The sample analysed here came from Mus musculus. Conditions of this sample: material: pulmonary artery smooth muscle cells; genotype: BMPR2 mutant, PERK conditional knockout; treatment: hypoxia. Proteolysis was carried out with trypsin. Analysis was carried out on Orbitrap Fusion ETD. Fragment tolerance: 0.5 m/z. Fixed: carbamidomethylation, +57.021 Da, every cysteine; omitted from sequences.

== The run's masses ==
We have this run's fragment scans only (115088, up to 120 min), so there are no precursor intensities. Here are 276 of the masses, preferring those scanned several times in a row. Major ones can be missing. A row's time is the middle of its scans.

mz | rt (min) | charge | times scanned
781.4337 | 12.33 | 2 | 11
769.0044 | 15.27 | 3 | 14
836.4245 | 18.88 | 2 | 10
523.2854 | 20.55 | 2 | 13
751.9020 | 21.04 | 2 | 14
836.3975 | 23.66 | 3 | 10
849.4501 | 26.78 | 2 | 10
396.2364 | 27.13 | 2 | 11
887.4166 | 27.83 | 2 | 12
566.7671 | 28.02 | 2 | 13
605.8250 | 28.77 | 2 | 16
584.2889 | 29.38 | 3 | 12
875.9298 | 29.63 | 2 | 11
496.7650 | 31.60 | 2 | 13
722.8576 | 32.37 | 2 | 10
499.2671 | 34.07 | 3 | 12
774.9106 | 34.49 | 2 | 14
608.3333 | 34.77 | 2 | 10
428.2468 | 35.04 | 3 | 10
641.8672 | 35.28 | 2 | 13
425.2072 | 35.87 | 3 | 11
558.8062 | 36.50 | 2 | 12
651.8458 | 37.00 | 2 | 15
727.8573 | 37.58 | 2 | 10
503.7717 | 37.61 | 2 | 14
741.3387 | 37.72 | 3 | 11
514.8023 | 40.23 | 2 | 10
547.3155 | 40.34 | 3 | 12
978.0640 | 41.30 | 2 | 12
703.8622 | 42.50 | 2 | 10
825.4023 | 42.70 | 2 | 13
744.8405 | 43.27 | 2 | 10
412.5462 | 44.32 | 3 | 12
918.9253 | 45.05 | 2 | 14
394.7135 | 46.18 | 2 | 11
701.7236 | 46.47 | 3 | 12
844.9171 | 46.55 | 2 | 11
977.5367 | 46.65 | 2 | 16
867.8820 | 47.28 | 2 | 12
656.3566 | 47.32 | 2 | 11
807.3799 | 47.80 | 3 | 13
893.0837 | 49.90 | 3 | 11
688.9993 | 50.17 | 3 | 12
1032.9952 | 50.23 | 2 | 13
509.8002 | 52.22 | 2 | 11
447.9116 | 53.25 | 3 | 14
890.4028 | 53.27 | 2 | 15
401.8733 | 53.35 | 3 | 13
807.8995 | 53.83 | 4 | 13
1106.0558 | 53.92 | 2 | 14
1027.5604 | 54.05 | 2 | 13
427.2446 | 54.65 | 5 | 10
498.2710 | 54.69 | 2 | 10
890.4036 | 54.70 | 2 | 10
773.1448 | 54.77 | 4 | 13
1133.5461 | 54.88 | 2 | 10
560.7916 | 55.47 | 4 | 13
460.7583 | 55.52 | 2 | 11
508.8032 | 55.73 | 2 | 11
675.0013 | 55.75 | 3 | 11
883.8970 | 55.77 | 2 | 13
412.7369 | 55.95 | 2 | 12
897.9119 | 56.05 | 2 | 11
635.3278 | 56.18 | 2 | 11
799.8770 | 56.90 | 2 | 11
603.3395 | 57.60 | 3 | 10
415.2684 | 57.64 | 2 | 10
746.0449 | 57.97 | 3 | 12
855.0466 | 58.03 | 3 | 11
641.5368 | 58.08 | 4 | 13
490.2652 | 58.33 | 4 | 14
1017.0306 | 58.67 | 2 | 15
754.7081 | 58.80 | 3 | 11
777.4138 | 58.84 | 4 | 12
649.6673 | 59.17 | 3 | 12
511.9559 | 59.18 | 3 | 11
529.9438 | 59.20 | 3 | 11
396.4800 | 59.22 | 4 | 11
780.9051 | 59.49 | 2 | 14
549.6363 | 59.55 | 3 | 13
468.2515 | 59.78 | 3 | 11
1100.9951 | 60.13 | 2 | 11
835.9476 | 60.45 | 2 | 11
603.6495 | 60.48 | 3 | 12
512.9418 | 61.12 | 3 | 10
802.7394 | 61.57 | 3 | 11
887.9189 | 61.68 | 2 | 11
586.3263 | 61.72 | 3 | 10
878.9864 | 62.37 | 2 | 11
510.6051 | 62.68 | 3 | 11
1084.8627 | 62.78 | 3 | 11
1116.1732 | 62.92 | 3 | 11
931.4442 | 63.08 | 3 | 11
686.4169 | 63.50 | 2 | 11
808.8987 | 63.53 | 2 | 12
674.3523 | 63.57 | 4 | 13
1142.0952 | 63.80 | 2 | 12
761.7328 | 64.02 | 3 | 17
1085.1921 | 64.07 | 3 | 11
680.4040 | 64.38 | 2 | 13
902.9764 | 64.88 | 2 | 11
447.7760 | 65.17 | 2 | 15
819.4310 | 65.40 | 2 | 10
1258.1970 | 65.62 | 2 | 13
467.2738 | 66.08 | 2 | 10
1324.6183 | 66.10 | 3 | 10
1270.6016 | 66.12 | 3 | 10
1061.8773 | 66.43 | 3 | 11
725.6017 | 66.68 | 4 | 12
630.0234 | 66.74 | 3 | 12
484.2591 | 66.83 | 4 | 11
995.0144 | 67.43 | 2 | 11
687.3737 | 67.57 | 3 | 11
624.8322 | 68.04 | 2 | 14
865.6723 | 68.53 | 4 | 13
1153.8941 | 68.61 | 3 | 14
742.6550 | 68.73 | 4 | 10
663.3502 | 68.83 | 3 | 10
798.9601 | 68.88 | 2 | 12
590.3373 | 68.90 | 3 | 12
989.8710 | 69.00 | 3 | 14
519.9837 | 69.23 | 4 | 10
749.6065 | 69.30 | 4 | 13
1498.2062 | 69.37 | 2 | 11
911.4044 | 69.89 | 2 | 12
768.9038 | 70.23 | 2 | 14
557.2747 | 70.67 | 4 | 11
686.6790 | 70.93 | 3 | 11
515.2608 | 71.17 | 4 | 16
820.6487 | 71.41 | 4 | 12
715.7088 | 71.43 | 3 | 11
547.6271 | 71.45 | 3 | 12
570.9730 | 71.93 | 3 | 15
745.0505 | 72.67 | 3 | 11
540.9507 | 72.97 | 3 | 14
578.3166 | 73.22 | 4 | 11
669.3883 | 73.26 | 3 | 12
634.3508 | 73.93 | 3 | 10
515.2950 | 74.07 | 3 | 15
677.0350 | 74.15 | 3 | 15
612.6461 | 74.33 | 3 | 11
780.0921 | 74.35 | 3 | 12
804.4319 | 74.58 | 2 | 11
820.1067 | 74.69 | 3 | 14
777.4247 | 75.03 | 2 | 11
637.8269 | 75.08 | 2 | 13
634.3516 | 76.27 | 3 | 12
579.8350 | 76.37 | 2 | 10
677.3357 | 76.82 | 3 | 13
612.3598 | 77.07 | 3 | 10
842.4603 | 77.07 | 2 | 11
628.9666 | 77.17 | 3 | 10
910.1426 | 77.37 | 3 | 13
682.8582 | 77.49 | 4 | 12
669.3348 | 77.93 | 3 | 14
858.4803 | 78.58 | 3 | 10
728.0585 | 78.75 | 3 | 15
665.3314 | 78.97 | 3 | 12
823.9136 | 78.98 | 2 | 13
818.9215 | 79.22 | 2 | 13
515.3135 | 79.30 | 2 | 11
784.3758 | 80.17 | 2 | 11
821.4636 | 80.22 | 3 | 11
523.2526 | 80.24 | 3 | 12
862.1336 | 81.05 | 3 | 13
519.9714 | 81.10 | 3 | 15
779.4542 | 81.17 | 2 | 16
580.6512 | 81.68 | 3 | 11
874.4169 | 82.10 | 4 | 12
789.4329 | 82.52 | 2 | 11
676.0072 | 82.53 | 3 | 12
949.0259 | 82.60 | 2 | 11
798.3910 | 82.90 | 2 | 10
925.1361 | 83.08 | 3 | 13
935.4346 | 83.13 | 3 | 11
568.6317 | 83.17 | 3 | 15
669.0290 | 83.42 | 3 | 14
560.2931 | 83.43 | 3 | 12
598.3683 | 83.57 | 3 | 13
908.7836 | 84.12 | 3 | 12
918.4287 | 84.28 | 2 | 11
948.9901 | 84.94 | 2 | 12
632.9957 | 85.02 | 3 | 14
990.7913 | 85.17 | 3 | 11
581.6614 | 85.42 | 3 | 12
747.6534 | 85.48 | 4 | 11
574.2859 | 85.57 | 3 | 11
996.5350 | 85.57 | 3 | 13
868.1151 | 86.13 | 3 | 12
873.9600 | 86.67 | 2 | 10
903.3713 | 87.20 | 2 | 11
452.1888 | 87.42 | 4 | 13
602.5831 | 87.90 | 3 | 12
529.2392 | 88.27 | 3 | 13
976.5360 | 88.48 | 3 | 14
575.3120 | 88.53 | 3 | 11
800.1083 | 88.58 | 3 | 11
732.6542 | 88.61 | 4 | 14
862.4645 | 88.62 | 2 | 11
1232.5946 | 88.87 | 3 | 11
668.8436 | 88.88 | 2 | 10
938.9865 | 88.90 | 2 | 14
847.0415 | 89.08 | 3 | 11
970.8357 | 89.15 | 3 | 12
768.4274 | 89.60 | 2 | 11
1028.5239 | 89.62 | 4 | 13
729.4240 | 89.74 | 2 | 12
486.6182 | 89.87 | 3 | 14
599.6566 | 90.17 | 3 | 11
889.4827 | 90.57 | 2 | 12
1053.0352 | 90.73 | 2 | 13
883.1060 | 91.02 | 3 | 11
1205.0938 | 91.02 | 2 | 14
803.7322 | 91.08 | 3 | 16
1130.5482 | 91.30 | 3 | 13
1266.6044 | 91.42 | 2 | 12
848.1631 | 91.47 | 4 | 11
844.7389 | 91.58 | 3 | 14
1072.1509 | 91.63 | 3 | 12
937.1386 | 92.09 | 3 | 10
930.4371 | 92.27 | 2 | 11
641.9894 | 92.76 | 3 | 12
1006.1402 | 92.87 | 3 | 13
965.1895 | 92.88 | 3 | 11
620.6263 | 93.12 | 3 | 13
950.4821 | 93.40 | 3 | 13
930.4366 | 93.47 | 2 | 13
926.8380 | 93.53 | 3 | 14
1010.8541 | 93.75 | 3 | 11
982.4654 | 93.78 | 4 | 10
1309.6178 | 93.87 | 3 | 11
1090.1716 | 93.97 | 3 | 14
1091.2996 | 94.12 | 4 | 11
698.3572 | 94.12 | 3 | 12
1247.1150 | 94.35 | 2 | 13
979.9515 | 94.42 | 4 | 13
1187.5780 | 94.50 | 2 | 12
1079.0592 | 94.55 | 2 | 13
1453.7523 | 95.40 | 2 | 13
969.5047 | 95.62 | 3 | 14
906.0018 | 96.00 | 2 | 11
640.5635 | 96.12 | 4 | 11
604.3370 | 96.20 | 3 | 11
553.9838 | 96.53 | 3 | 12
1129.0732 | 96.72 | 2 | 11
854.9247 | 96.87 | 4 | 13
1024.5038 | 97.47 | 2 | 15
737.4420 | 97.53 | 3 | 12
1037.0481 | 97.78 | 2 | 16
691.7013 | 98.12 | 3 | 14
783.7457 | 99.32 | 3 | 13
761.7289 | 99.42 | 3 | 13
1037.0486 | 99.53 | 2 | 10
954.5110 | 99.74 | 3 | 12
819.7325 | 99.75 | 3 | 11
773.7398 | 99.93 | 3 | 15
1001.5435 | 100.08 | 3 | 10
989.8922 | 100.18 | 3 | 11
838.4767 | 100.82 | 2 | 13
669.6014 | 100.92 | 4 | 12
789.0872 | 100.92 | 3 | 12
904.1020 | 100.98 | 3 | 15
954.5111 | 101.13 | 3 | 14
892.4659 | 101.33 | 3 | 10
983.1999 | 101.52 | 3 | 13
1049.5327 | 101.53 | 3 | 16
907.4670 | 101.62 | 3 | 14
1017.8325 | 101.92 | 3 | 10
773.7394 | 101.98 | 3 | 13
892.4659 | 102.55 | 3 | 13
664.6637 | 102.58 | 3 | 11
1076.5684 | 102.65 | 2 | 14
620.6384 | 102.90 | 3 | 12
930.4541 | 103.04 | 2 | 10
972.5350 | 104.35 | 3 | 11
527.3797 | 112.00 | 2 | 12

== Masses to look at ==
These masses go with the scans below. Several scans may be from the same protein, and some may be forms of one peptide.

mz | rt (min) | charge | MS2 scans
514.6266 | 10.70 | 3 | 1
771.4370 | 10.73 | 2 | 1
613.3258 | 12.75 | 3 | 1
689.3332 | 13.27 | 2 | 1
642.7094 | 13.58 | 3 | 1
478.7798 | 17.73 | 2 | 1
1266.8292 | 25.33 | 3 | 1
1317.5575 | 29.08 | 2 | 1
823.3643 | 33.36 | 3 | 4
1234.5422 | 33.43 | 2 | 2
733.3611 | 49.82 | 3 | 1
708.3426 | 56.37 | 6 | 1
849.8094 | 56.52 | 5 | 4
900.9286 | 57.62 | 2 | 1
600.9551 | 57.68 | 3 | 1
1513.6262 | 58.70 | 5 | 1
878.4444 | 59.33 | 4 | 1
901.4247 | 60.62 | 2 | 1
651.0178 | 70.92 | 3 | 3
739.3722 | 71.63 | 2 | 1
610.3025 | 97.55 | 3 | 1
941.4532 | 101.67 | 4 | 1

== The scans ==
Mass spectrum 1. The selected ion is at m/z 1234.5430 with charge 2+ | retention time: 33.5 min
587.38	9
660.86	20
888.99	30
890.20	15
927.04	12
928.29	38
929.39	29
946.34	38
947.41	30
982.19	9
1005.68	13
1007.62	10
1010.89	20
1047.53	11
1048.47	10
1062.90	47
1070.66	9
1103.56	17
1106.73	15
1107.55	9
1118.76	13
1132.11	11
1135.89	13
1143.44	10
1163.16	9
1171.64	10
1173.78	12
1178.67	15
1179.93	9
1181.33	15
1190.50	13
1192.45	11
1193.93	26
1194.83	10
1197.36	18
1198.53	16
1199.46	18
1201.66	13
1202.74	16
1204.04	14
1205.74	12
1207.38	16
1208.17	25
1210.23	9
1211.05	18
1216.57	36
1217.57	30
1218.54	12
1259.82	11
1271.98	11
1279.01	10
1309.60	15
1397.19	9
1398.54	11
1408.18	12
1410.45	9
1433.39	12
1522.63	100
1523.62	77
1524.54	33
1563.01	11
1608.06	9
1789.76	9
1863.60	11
Suggested sequence: ESKPYPEDPSCTMTEFHSTPK
Confidence: strong
Fragment assignments: 587.38 [b5-H2O], 928.29 [b8-H2O], 946.34 [y8 or b8], 1062.90 [y18 2+ or b18 2+], 1178.67 [y10], 1522.63 [y13], 1523.62 [y13 isotope], 1863.60 [y16]

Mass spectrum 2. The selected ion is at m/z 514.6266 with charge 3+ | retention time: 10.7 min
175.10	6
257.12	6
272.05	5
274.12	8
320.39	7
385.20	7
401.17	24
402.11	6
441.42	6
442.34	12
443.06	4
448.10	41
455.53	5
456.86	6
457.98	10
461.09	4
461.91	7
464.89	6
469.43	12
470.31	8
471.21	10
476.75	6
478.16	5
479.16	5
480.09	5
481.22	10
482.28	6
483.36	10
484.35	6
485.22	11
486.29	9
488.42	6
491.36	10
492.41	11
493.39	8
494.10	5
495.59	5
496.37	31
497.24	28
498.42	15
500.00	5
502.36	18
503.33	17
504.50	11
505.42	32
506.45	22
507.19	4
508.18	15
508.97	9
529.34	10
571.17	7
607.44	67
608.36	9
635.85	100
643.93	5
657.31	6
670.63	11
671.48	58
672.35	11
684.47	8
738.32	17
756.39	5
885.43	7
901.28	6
Suggested sequence: SLKGKLEEQKPER
Confidence: very strong
Fragment assignments: 175.10 [y1], 401.17 [y3], 402.11 [y3 isotope], 448.10 [y11 3+], 496.37 [b5-H2O], 529.34 [y4], 607.44 [y10 2+], 657.31 [y5], 671.48 [y11 2+], 684.47 [b12 2+], 756.39 [b7], 885.43 [b8]

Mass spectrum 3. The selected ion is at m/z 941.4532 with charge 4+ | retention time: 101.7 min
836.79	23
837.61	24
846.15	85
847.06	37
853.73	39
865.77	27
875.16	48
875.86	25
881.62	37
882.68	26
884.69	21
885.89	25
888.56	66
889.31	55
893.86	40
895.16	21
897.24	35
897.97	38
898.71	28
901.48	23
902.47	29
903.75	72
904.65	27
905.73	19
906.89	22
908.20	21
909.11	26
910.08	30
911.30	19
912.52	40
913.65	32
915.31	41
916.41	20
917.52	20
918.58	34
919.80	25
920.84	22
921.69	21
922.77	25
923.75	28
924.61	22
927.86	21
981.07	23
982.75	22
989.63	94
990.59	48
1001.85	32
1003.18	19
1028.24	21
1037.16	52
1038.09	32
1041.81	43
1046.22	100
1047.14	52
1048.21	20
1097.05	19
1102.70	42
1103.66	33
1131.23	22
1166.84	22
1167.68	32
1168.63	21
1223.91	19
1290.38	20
Suggested sequence: KQVEVDAQQCMLEILDTAGTEQFTAMRDLYMK
Confidence: strong
Fragment assignments: 989.63 [y17 2+], 1001.85 [b17 2+], 1037.16 [b18 2+], 1046.22 [y18 2+], 1102.70 [y19 2+], 1223.91 [y21 2+]

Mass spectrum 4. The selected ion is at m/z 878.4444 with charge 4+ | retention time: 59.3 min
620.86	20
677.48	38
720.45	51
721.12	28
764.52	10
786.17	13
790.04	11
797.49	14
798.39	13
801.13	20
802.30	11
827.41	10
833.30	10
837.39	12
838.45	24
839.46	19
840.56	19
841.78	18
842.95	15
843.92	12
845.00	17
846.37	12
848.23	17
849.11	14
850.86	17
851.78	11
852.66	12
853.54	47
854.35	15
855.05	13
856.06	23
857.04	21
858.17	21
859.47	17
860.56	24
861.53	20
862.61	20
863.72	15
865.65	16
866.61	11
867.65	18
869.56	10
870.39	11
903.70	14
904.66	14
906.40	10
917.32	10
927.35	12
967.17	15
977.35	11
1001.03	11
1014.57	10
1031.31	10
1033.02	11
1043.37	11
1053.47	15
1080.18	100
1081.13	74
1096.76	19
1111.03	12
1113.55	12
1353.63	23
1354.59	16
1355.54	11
Suggested sequence: no reliable match

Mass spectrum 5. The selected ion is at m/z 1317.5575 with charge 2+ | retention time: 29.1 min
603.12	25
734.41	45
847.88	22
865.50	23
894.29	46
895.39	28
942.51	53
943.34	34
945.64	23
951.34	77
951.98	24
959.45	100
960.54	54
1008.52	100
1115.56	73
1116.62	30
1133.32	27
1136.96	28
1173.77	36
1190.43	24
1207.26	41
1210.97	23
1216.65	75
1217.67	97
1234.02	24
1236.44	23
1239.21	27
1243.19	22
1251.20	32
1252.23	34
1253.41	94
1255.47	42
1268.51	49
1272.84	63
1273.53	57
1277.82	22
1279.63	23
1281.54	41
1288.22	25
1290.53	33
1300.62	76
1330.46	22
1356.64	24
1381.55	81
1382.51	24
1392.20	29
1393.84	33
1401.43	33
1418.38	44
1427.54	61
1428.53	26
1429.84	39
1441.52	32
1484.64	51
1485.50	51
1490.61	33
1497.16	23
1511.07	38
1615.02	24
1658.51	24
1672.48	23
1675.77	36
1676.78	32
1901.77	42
Suggested sequence: CEDVDDCKQGPNPCPQLCVNTK
Confidence: very strong
Fragment assignments: 603.12 [y5-H2O], 734.41 [y6], 894.29 [b7], 895.39 [b7 isotope], 959.45 [y8], 960.54 [y8 isotope], 1008.52 [y17 2+], 1115.56 [y19 2+], 1133.32 [b9-NH3], 1136.96 [b19 2+], 1190.43 [b10-NH3], 1207.26 [b10], 1216.65 [y10], 1330.46 [y11], 1418.38 [b12], 1427.54 [y12], 1428.53 [y12 isotope], 1484.64 [y13], 1485.50 [y13 isotope], 1658.51 [b14-NH3], 1675.77 [b14], 1676.78 [b14 isotope]

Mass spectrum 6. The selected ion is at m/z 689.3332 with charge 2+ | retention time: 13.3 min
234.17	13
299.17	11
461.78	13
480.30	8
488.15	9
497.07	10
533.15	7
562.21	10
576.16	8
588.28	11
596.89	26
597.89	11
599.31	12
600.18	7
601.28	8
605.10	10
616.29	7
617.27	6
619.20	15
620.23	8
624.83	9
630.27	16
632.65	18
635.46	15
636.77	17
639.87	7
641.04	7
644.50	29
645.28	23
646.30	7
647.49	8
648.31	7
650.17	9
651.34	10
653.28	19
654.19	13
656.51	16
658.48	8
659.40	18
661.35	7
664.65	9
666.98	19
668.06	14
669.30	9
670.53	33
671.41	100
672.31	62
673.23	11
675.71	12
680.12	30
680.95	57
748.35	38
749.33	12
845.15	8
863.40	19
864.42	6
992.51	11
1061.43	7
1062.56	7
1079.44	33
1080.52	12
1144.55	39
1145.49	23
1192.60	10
Suggested sequence: NALSEDSVGRDSK
Confidence: very strong
Fragment assignments: 234.17 [y2], 299.17 [b3], 562.21 [y5], 596.89 [y11 2+], 616.29 [b12 2+], 630.27 [b6], 661.35 [y6], 748.35 [y7], 749.33 [y7 isotope], 863.40 [y8], 864.42 [y8 isotope], 992.51 [y9], 1061.43 [y10-H2O], 1062.56 [y10-NH3], 1079.44 [y10], 1080.52 [y10 isotope], 1144.55 [b11], 1145.49 [b11 isotope], 1192.60 [y11]

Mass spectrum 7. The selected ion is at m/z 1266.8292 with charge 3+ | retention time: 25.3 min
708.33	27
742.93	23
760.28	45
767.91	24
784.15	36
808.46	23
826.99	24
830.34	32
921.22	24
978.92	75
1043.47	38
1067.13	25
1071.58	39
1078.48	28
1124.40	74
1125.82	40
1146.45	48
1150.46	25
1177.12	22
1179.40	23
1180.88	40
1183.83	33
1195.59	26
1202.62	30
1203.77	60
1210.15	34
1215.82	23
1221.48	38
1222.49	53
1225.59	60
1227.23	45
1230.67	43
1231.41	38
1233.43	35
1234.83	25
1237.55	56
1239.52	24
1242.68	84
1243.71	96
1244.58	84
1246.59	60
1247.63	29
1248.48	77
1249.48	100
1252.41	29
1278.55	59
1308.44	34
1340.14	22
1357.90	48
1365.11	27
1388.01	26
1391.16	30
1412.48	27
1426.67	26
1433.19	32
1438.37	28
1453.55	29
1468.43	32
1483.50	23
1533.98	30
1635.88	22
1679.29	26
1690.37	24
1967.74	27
Suggested sequence: CVCGQCQCTEPGAFGETCEKCPTCPDACSSKR selected as M+1
Confidence: strong
Fragment assignments: 708.33 [y6], 921.22 [b16 2+], 978.92 [y16 2+], 1043.47 [y17 2+], 1180.88 [y20 2+ or b20 2+], 1278.55 [y11], 1438.37 [y12], 1453.55 [y25 2+]

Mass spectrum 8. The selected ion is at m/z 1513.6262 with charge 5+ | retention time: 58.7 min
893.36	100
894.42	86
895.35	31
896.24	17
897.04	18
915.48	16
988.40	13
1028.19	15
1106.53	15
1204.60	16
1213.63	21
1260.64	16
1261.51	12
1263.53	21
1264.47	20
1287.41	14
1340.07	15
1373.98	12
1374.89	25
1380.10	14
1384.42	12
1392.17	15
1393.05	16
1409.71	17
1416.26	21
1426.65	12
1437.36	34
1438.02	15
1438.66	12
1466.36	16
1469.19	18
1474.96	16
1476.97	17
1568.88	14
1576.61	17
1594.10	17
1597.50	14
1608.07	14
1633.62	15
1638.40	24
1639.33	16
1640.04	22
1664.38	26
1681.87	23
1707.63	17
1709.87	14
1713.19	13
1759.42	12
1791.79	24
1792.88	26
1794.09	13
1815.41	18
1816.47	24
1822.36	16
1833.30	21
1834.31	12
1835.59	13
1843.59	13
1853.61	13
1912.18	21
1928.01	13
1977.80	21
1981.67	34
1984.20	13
Suggested sequence: unknown

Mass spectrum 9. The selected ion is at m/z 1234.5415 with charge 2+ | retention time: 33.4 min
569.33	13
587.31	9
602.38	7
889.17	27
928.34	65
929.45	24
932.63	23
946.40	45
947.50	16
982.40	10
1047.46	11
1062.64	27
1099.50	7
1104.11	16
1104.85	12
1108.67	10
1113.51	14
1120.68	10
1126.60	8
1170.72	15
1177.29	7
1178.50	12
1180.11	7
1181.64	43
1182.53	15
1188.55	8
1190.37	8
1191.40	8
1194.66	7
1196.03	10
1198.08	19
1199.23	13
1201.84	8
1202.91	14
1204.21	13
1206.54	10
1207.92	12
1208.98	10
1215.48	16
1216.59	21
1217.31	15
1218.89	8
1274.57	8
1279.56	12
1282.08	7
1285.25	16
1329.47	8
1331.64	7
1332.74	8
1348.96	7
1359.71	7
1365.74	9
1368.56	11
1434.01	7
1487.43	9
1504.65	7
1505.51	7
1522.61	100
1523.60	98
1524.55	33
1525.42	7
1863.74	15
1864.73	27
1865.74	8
The same precursor as scan 1 and at about the same time. Recurring here: that scan's y10, y13 and y16.
Suggested sequence: ESKPYPEDPSCTMTEFHSTPK
Confidence: strong
Fragment assignments: 569.33 [y5], 587.31 [b5-H2O], 928.34 [b8-H2O], 929.45 [b8-H2O isotope], 932.63 [y16 2+], 946.40 [y8 or b8], 1062.64 [y18 2+ or b18 2+], 1126.60 [y19 2+], 1178.50 [y10], 1522.61 [y13], 1523.60 [y13 isotope], 1863.74 [y16]

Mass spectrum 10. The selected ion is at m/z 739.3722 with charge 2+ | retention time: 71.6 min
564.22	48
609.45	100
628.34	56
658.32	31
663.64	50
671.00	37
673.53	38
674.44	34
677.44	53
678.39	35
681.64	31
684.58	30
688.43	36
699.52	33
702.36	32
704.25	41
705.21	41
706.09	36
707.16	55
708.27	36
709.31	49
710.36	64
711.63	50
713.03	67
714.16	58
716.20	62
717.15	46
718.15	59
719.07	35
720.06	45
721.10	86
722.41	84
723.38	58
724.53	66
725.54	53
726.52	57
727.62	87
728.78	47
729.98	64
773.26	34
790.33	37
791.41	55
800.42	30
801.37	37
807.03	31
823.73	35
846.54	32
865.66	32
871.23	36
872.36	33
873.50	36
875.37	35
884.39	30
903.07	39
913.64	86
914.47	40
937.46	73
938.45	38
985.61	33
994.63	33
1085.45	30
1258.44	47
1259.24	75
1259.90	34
Suggested sequence: NPESLFLLEEMR
Confidence: strong
Fragment assignments: 564.22 [y4], 677.44 [y5], 688.43 [b6], 790.33 [y6], 801.37 [b7], 937.46 [y7], 938.45 [y7 isotope]

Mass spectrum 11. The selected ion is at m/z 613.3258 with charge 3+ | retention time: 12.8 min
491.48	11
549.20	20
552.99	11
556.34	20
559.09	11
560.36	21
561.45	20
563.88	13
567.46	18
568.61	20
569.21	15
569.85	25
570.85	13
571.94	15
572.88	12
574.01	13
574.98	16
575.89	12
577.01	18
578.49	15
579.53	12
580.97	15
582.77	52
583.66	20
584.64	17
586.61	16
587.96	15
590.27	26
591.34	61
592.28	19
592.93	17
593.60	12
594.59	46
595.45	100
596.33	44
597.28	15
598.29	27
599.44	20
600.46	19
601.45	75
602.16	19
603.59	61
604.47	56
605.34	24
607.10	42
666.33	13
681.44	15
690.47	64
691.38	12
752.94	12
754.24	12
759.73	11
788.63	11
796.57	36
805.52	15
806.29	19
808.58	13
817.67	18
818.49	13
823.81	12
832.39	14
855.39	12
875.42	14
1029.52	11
Suggested sequence: SSQRPPRGPPSSTLGASR
Confidence: very strong
Fragment assignments: 556.34 [b5], 593.60 [y12 2+], 690.47 [y14 2+], 832.39 [b17 2+ or y16 2+], 875.42 [y9], 1029.52 [y11]

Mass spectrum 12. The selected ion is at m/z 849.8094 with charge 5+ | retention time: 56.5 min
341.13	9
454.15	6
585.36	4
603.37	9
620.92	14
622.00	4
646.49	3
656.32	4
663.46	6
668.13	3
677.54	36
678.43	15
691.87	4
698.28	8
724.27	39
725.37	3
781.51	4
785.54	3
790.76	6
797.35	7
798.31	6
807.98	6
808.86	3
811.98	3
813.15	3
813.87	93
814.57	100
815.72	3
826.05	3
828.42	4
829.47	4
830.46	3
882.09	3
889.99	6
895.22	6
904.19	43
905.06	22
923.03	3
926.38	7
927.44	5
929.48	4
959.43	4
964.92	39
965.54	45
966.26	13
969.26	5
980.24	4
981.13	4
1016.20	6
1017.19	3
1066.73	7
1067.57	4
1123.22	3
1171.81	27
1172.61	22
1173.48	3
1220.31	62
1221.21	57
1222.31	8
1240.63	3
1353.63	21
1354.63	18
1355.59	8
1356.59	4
Suggested sequence: CQDGSLWHQEAVTACAVTSLIKDLNINDHNGNPSAPPSK
Confidence: strong
Fragment assignments: 724.27 [y14 2+], 797.35 [y8], 966.26 [b8-H2O], 1016.20 [y19 2+]

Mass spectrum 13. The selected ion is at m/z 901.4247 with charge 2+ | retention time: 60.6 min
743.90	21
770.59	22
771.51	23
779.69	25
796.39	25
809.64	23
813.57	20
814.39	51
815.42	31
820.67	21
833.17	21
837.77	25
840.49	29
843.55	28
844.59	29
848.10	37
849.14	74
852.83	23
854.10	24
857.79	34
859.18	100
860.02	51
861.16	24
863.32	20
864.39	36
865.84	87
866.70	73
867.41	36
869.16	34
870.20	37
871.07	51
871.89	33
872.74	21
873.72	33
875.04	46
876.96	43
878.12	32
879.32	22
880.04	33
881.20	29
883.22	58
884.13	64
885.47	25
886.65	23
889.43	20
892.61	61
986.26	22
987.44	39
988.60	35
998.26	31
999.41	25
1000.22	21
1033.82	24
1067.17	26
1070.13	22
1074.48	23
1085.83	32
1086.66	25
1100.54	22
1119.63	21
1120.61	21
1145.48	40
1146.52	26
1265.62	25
Suggested sequence: ENKDAVFKWFTENSS
Confidence: strong
Fragment assignments: 870.20 [y7], 892.61 [p-H2O 2+], 998.26 [y8], 999.41 [y8 isotope], 1100.54 [b9-H2O], 1145.48 [y9], 1146.52 [y9 isotope], 1265.62 [b10]

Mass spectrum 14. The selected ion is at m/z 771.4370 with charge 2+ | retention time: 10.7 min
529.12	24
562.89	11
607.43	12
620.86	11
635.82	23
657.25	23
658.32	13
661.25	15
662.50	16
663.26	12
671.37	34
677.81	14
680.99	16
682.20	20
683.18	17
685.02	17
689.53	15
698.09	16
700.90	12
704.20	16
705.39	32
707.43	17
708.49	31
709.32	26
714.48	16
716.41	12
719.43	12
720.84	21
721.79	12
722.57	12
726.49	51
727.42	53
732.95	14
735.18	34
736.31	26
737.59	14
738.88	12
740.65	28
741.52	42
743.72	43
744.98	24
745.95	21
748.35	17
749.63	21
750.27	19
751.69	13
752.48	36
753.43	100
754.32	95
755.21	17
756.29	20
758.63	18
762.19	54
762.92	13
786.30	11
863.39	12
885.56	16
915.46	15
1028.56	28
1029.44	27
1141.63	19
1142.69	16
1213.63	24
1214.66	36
Same neutral mass as scan 2, in a different charge state and at about the same time. Shared peaks include scan 2's b7, b8, y4, y5, y10 2+ and y11 2+.
Suggested sequence: SLKGKLEEQKPER
Confidence: very strong
Fragment assignments: 529.12 [y4], 607.43 [y10 2+], 657.25 [y5], 658.32 [y5 isotope], 671.37 [y11 2+], 756.29 [b7], 762.19 [p-H2O 2+], 786.30 [y6], 885.56 [b8], 915.46 [y7], 1028.56 [y8], 1141.63 [b10], 1142.69 [b10 isotope], 1213.63 [y10]

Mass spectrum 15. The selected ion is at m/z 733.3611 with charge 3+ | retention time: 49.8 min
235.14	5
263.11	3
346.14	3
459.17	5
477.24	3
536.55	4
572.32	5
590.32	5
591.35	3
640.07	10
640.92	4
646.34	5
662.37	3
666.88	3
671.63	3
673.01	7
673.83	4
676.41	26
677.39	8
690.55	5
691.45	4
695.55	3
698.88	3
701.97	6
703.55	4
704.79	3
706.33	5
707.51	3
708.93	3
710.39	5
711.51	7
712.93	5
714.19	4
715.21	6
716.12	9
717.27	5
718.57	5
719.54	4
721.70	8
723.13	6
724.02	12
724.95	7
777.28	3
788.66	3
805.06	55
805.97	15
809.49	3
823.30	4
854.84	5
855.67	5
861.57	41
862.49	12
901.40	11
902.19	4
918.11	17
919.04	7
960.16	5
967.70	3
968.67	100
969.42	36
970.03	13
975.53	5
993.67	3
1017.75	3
Suggested sequence: DFIAFYSTTPHHLSYRDK
Confidence: weak
Fragment assignments: 235.14 [a2], 263.11 [b2], 721.70 [y12 2+], 809.49 [b14 2+], 901.40 [y7-NH3], 968.67 [y16 2+], 969.42 [b16 2+]

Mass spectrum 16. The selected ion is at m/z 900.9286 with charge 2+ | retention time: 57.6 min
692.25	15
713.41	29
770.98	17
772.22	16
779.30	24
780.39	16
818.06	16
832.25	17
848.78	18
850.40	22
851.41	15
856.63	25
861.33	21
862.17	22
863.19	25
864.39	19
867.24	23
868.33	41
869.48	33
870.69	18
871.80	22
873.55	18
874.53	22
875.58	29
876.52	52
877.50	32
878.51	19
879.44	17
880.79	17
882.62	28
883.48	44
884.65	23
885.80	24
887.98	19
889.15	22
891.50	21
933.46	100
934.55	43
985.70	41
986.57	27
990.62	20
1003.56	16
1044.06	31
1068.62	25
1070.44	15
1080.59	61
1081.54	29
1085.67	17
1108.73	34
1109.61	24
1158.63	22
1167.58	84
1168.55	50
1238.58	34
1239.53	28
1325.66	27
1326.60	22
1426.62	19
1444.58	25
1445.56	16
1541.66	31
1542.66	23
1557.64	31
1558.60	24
Suggested sequence: MQDTSASFGYQLDLPK
Confidence: very strong
Fragment assignments: 713.41 [y6], 850.40 [b8-H2O], 851.41 [b8-H2O isotope], 868.33 [b8], 876.52 [y7], 877.50 [y7 isotope], 933.46 [y8], 934.55 [y8 isotope], 1070.44 [b10-H2O], 1080.59 [y9], 1081.54 [y9 isotope], 1167.58 [y10], 1168.55 [y10 isotope], 1238.58 [y11], 1239.53 [y11 isotope], 1325.66 [y12], 1326.60 [y12 isotope], 1426.62 [y13 or b13-H2O], 1444.58 [b13], 1445.56 [b13 isotope], 1541.66 [y14], 1542.66 [y14 isotope], 1557.64 [b14], 1558.60 [b14 isotope]

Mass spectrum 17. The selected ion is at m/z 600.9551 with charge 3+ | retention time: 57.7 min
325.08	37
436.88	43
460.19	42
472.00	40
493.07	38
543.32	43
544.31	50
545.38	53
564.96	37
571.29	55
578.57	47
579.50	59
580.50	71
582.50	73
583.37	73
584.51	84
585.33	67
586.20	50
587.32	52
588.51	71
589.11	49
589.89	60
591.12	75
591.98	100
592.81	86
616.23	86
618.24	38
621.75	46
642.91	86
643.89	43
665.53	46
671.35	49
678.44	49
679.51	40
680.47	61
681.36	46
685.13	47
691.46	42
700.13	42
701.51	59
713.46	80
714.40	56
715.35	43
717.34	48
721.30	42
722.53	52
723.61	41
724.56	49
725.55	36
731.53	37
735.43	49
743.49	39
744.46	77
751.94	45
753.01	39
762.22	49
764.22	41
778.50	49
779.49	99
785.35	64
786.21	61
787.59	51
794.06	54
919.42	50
Suggested sequence: MQDTSASFGYQLDLPK
Confidence: strong
Fragment assignments: 584.51 [y10 2+], 665.53 [b12 2+], 713.46 [y6], 721.30 [b7], 779.49 [b14 2+]

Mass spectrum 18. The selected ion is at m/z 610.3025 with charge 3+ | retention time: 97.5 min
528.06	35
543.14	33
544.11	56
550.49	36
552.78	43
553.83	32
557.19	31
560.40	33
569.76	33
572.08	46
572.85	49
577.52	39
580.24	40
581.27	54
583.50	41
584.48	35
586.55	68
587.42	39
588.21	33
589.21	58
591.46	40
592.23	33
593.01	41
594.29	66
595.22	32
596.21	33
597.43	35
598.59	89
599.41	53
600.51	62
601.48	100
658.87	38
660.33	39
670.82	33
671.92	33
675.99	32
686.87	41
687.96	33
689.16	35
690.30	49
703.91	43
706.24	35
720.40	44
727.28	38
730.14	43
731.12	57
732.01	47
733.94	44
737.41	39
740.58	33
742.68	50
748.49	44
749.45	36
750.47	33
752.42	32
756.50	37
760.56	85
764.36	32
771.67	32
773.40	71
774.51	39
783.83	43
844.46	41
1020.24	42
Suggested sequence: CDITGLIEGQEYKFR
Confidence: strong
Fragment assignments: 660.33 [b6], 690.30 [b12 2+], 773.40 [b7], 774.51 [b7 isotope]

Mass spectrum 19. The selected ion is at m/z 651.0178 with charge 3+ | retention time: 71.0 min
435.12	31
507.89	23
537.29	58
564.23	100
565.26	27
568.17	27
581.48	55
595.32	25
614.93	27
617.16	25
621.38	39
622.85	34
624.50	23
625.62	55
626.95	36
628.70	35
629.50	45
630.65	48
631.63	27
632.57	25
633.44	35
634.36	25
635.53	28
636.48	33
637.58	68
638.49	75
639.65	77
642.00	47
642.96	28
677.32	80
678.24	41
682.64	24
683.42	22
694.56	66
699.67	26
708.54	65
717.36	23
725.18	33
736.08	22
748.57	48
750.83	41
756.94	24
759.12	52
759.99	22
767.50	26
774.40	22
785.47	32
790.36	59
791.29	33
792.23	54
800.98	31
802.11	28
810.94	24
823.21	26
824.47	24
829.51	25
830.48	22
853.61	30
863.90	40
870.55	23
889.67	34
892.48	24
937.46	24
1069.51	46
Relative to scan 10, this peptide measures about 473.30 Da heavier. The peaks in common include that scan's y4, y5, y6 and y7.
Suggested sequence: VFVKNPESLFLLEEMR
Confidence: very strong
Fragment assignments: 435.12 [y3], 507.89 [b9 2+], 564.23 [y4], 565.26 [y4 isotope], 581.48 [b10 2+], 677.32 [y5], 678.24 [y5 isotope], 682.64 [y11 2+], 694.56 [b12 2+], 759.12 [b13 2+], 790.36 [y6], 791.29 [y6 isotope], 937.46 [y7]

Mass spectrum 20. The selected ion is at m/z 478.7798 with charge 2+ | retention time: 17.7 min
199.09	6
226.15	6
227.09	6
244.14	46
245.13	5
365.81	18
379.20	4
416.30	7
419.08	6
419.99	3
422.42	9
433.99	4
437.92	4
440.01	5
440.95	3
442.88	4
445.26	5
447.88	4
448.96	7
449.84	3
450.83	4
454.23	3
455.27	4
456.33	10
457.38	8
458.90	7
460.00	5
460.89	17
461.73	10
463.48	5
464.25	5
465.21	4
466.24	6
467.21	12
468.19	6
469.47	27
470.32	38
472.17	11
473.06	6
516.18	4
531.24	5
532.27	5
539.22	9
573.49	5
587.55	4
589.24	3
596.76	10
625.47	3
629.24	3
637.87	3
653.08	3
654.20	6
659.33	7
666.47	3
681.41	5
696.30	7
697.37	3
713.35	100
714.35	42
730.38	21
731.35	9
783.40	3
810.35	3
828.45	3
Suggested sequence: RSEQVLPK
Confidence: weak
Alternatives: QSLRLDPK (very weak)
More than one sequence is compatible with the scan.
Fragment assignments (first sequence): 244.14 [y2 or b2], 456.33 [y4], 713.35 [y6], 714.35 [y6 isotope], 783.40 [y7-NH3], 810.35 [b7]

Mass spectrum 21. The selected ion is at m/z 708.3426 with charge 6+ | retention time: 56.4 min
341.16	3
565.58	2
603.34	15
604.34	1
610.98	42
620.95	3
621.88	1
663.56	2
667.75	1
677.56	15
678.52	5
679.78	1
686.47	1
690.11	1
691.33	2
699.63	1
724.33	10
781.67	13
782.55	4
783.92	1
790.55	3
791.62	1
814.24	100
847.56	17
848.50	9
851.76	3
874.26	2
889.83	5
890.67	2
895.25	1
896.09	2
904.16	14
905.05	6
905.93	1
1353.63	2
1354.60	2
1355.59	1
Suggested sequence: CQDGSLWHQEAVTACAVTSLIKDLNINDHNGNPSAPPSK
Confidence: weak
Fragment assignments: 610.98 [y12 2+], 724.33 [y14 2+], 781.67 [y15 2+], 847.56 [b7], 848.50 [b7 isotope]

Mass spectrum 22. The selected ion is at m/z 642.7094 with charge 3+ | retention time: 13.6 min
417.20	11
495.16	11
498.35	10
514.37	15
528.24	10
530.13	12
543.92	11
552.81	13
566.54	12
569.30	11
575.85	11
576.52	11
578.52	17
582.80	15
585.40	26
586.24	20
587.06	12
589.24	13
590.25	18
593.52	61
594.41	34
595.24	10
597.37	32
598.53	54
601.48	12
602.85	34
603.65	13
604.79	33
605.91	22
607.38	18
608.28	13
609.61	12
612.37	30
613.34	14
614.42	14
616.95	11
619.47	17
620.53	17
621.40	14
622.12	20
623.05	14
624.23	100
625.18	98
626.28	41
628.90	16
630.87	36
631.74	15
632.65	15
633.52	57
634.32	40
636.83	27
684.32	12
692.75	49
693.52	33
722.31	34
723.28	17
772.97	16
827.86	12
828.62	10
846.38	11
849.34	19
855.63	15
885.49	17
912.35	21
Suggested sequence: SIGQRPVPGVGRPKPQPR
Confidence: strong
Fragment assignments: 602.85 [b12 2+], 692.75 [y13 2+], 722.31 [y6], 723.28 [y6 isotope]

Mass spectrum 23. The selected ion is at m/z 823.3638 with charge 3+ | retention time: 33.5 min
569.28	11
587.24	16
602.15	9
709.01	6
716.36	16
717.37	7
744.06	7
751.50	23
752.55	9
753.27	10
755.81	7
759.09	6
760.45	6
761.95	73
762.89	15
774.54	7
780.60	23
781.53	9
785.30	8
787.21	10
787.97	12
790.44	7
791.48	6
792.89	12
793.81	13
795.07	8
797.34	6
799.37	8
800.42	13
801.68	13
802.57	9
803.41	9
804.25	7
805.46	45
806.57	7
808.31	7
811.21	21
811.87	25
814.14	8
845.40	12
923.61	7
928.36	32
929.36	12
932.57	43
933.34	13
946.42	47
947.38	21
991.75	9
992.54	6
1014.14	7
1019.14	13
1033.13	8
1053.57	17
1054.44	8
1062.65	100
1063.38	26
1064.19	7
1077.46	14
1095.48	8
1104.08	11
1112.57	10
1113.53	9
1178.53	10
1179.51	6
Same neutral mass as scan 9, at another charge and at about the same time. Shared peaks include that scan's y5, y10 and y16 2+.
Suggested sequence: ESKPYPEDPSCTMTEFHSTPK
Confidence: very strong
Fragment assignments: 569.28 [y5], 587.24 [b5-H2O], 716.36 [y6], 717.37 [y6 isotope], 761.95 [y13 2+ or b13 2+], 845.40 [y7], 928.36 [b8-H2O], 932.57 [y16 2+], 946.42 [y8 or b8], 1014.14 [y17 2+], 1019.14 [b17 2+], 1053.57 [b18-H2O 2+ or y18-H2O 2+], 1062.65 [y18 2+ or b18 2+], 1077.46 [y9], 1104.08 [b19-H2O 2+], 1178.53 [y10], 1179.51 [y10 isotope]

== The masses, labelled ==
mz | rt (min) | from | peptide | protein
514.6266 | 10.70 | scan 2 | SLKGKLEEQKPER | Tpt1
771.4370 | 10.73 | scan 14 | SLKGKLEEQKPER | Tpt1
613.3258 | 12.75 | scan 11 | SSQRPPRGPPSSTLGASR | Myo1f
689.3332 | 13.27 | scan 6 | NALSEDSVGRDSK | C5ar1
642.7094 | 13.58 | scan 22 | SIGQRPVPGVGRPKPQPR | Myo1f
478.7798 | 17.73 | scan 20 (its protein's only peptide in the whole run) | RSEQVLPK (uncertain) | Noxo1, if the peptide is right (rests on one peptide)
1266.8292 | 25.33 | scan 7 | CVCGQCQCTEPGAFGETCEKCPTCPDACSSKR selected as M+1 | Itgb5
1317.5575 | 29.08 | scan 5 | CEDVDDCKQGPNPCPQLCVNTK | Thbd
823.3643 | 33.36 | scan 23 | ESKPYPEDPSCTMTEFHSTPK | Anpep
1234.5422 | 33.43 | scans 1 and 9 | ESKPYPEDPSCTMTEFHSTPK | Anpep
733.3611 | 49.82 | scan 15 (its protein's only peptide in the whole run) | DFIAFYSTTPHHLSYRDK (uncertain) | Casp4, if the peptide is right (rests on one peptide)
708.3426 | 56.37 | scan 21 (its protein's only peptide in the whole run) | CQDGSLWHQEAVTACAVTSLIKDLNINDHNGNPSAPPSK (uncertain) | Fam53b, if the peptide is right (rests on one peptide)
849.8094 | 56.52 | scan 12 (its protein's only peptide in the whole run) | CQDGSLWHQEAVTACAVTSLIKDLNINDHNGNPSAPPSK | Fam53b (rests on one peptide)
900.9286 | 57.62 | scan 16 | MQDTSASFGYQLDLPK | Tomm40
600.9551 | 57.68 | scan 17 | MQDTSASFGYQLDLPK | Tomm40
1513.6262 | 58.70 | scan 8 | unknown | -
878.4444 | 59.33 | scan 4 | unknown | -
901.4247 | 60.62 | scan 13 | ENKDAVFKWFTENSS | Anpep
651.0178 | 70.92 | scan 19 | VFVKNPESLFLLEEMR | Myo1f
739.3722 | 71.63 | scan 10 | NPESLFLLEEMR | Myo1f
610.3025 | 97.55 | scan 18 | CDITGLIEGQEYKFR | Ttn
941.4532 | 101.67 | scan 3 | KQVEVDAQQCMLEILDTAGTEQFTAMRDLYMK | Rap1b

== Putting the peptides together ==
- Scans 1, 9, 13 and 23: 2 peptides of Aminopeptidase N (Anpep, P97449). These scans cover residues 253-273 and 952-966 of its 966 residues.
- Scans 10, 11, 19 and 22: 4 peptides of Myosin IF (Myo1f, Q8CG29). These scans cover residues 674-689, 976-993 and 1023-1040 of its 1098 residues.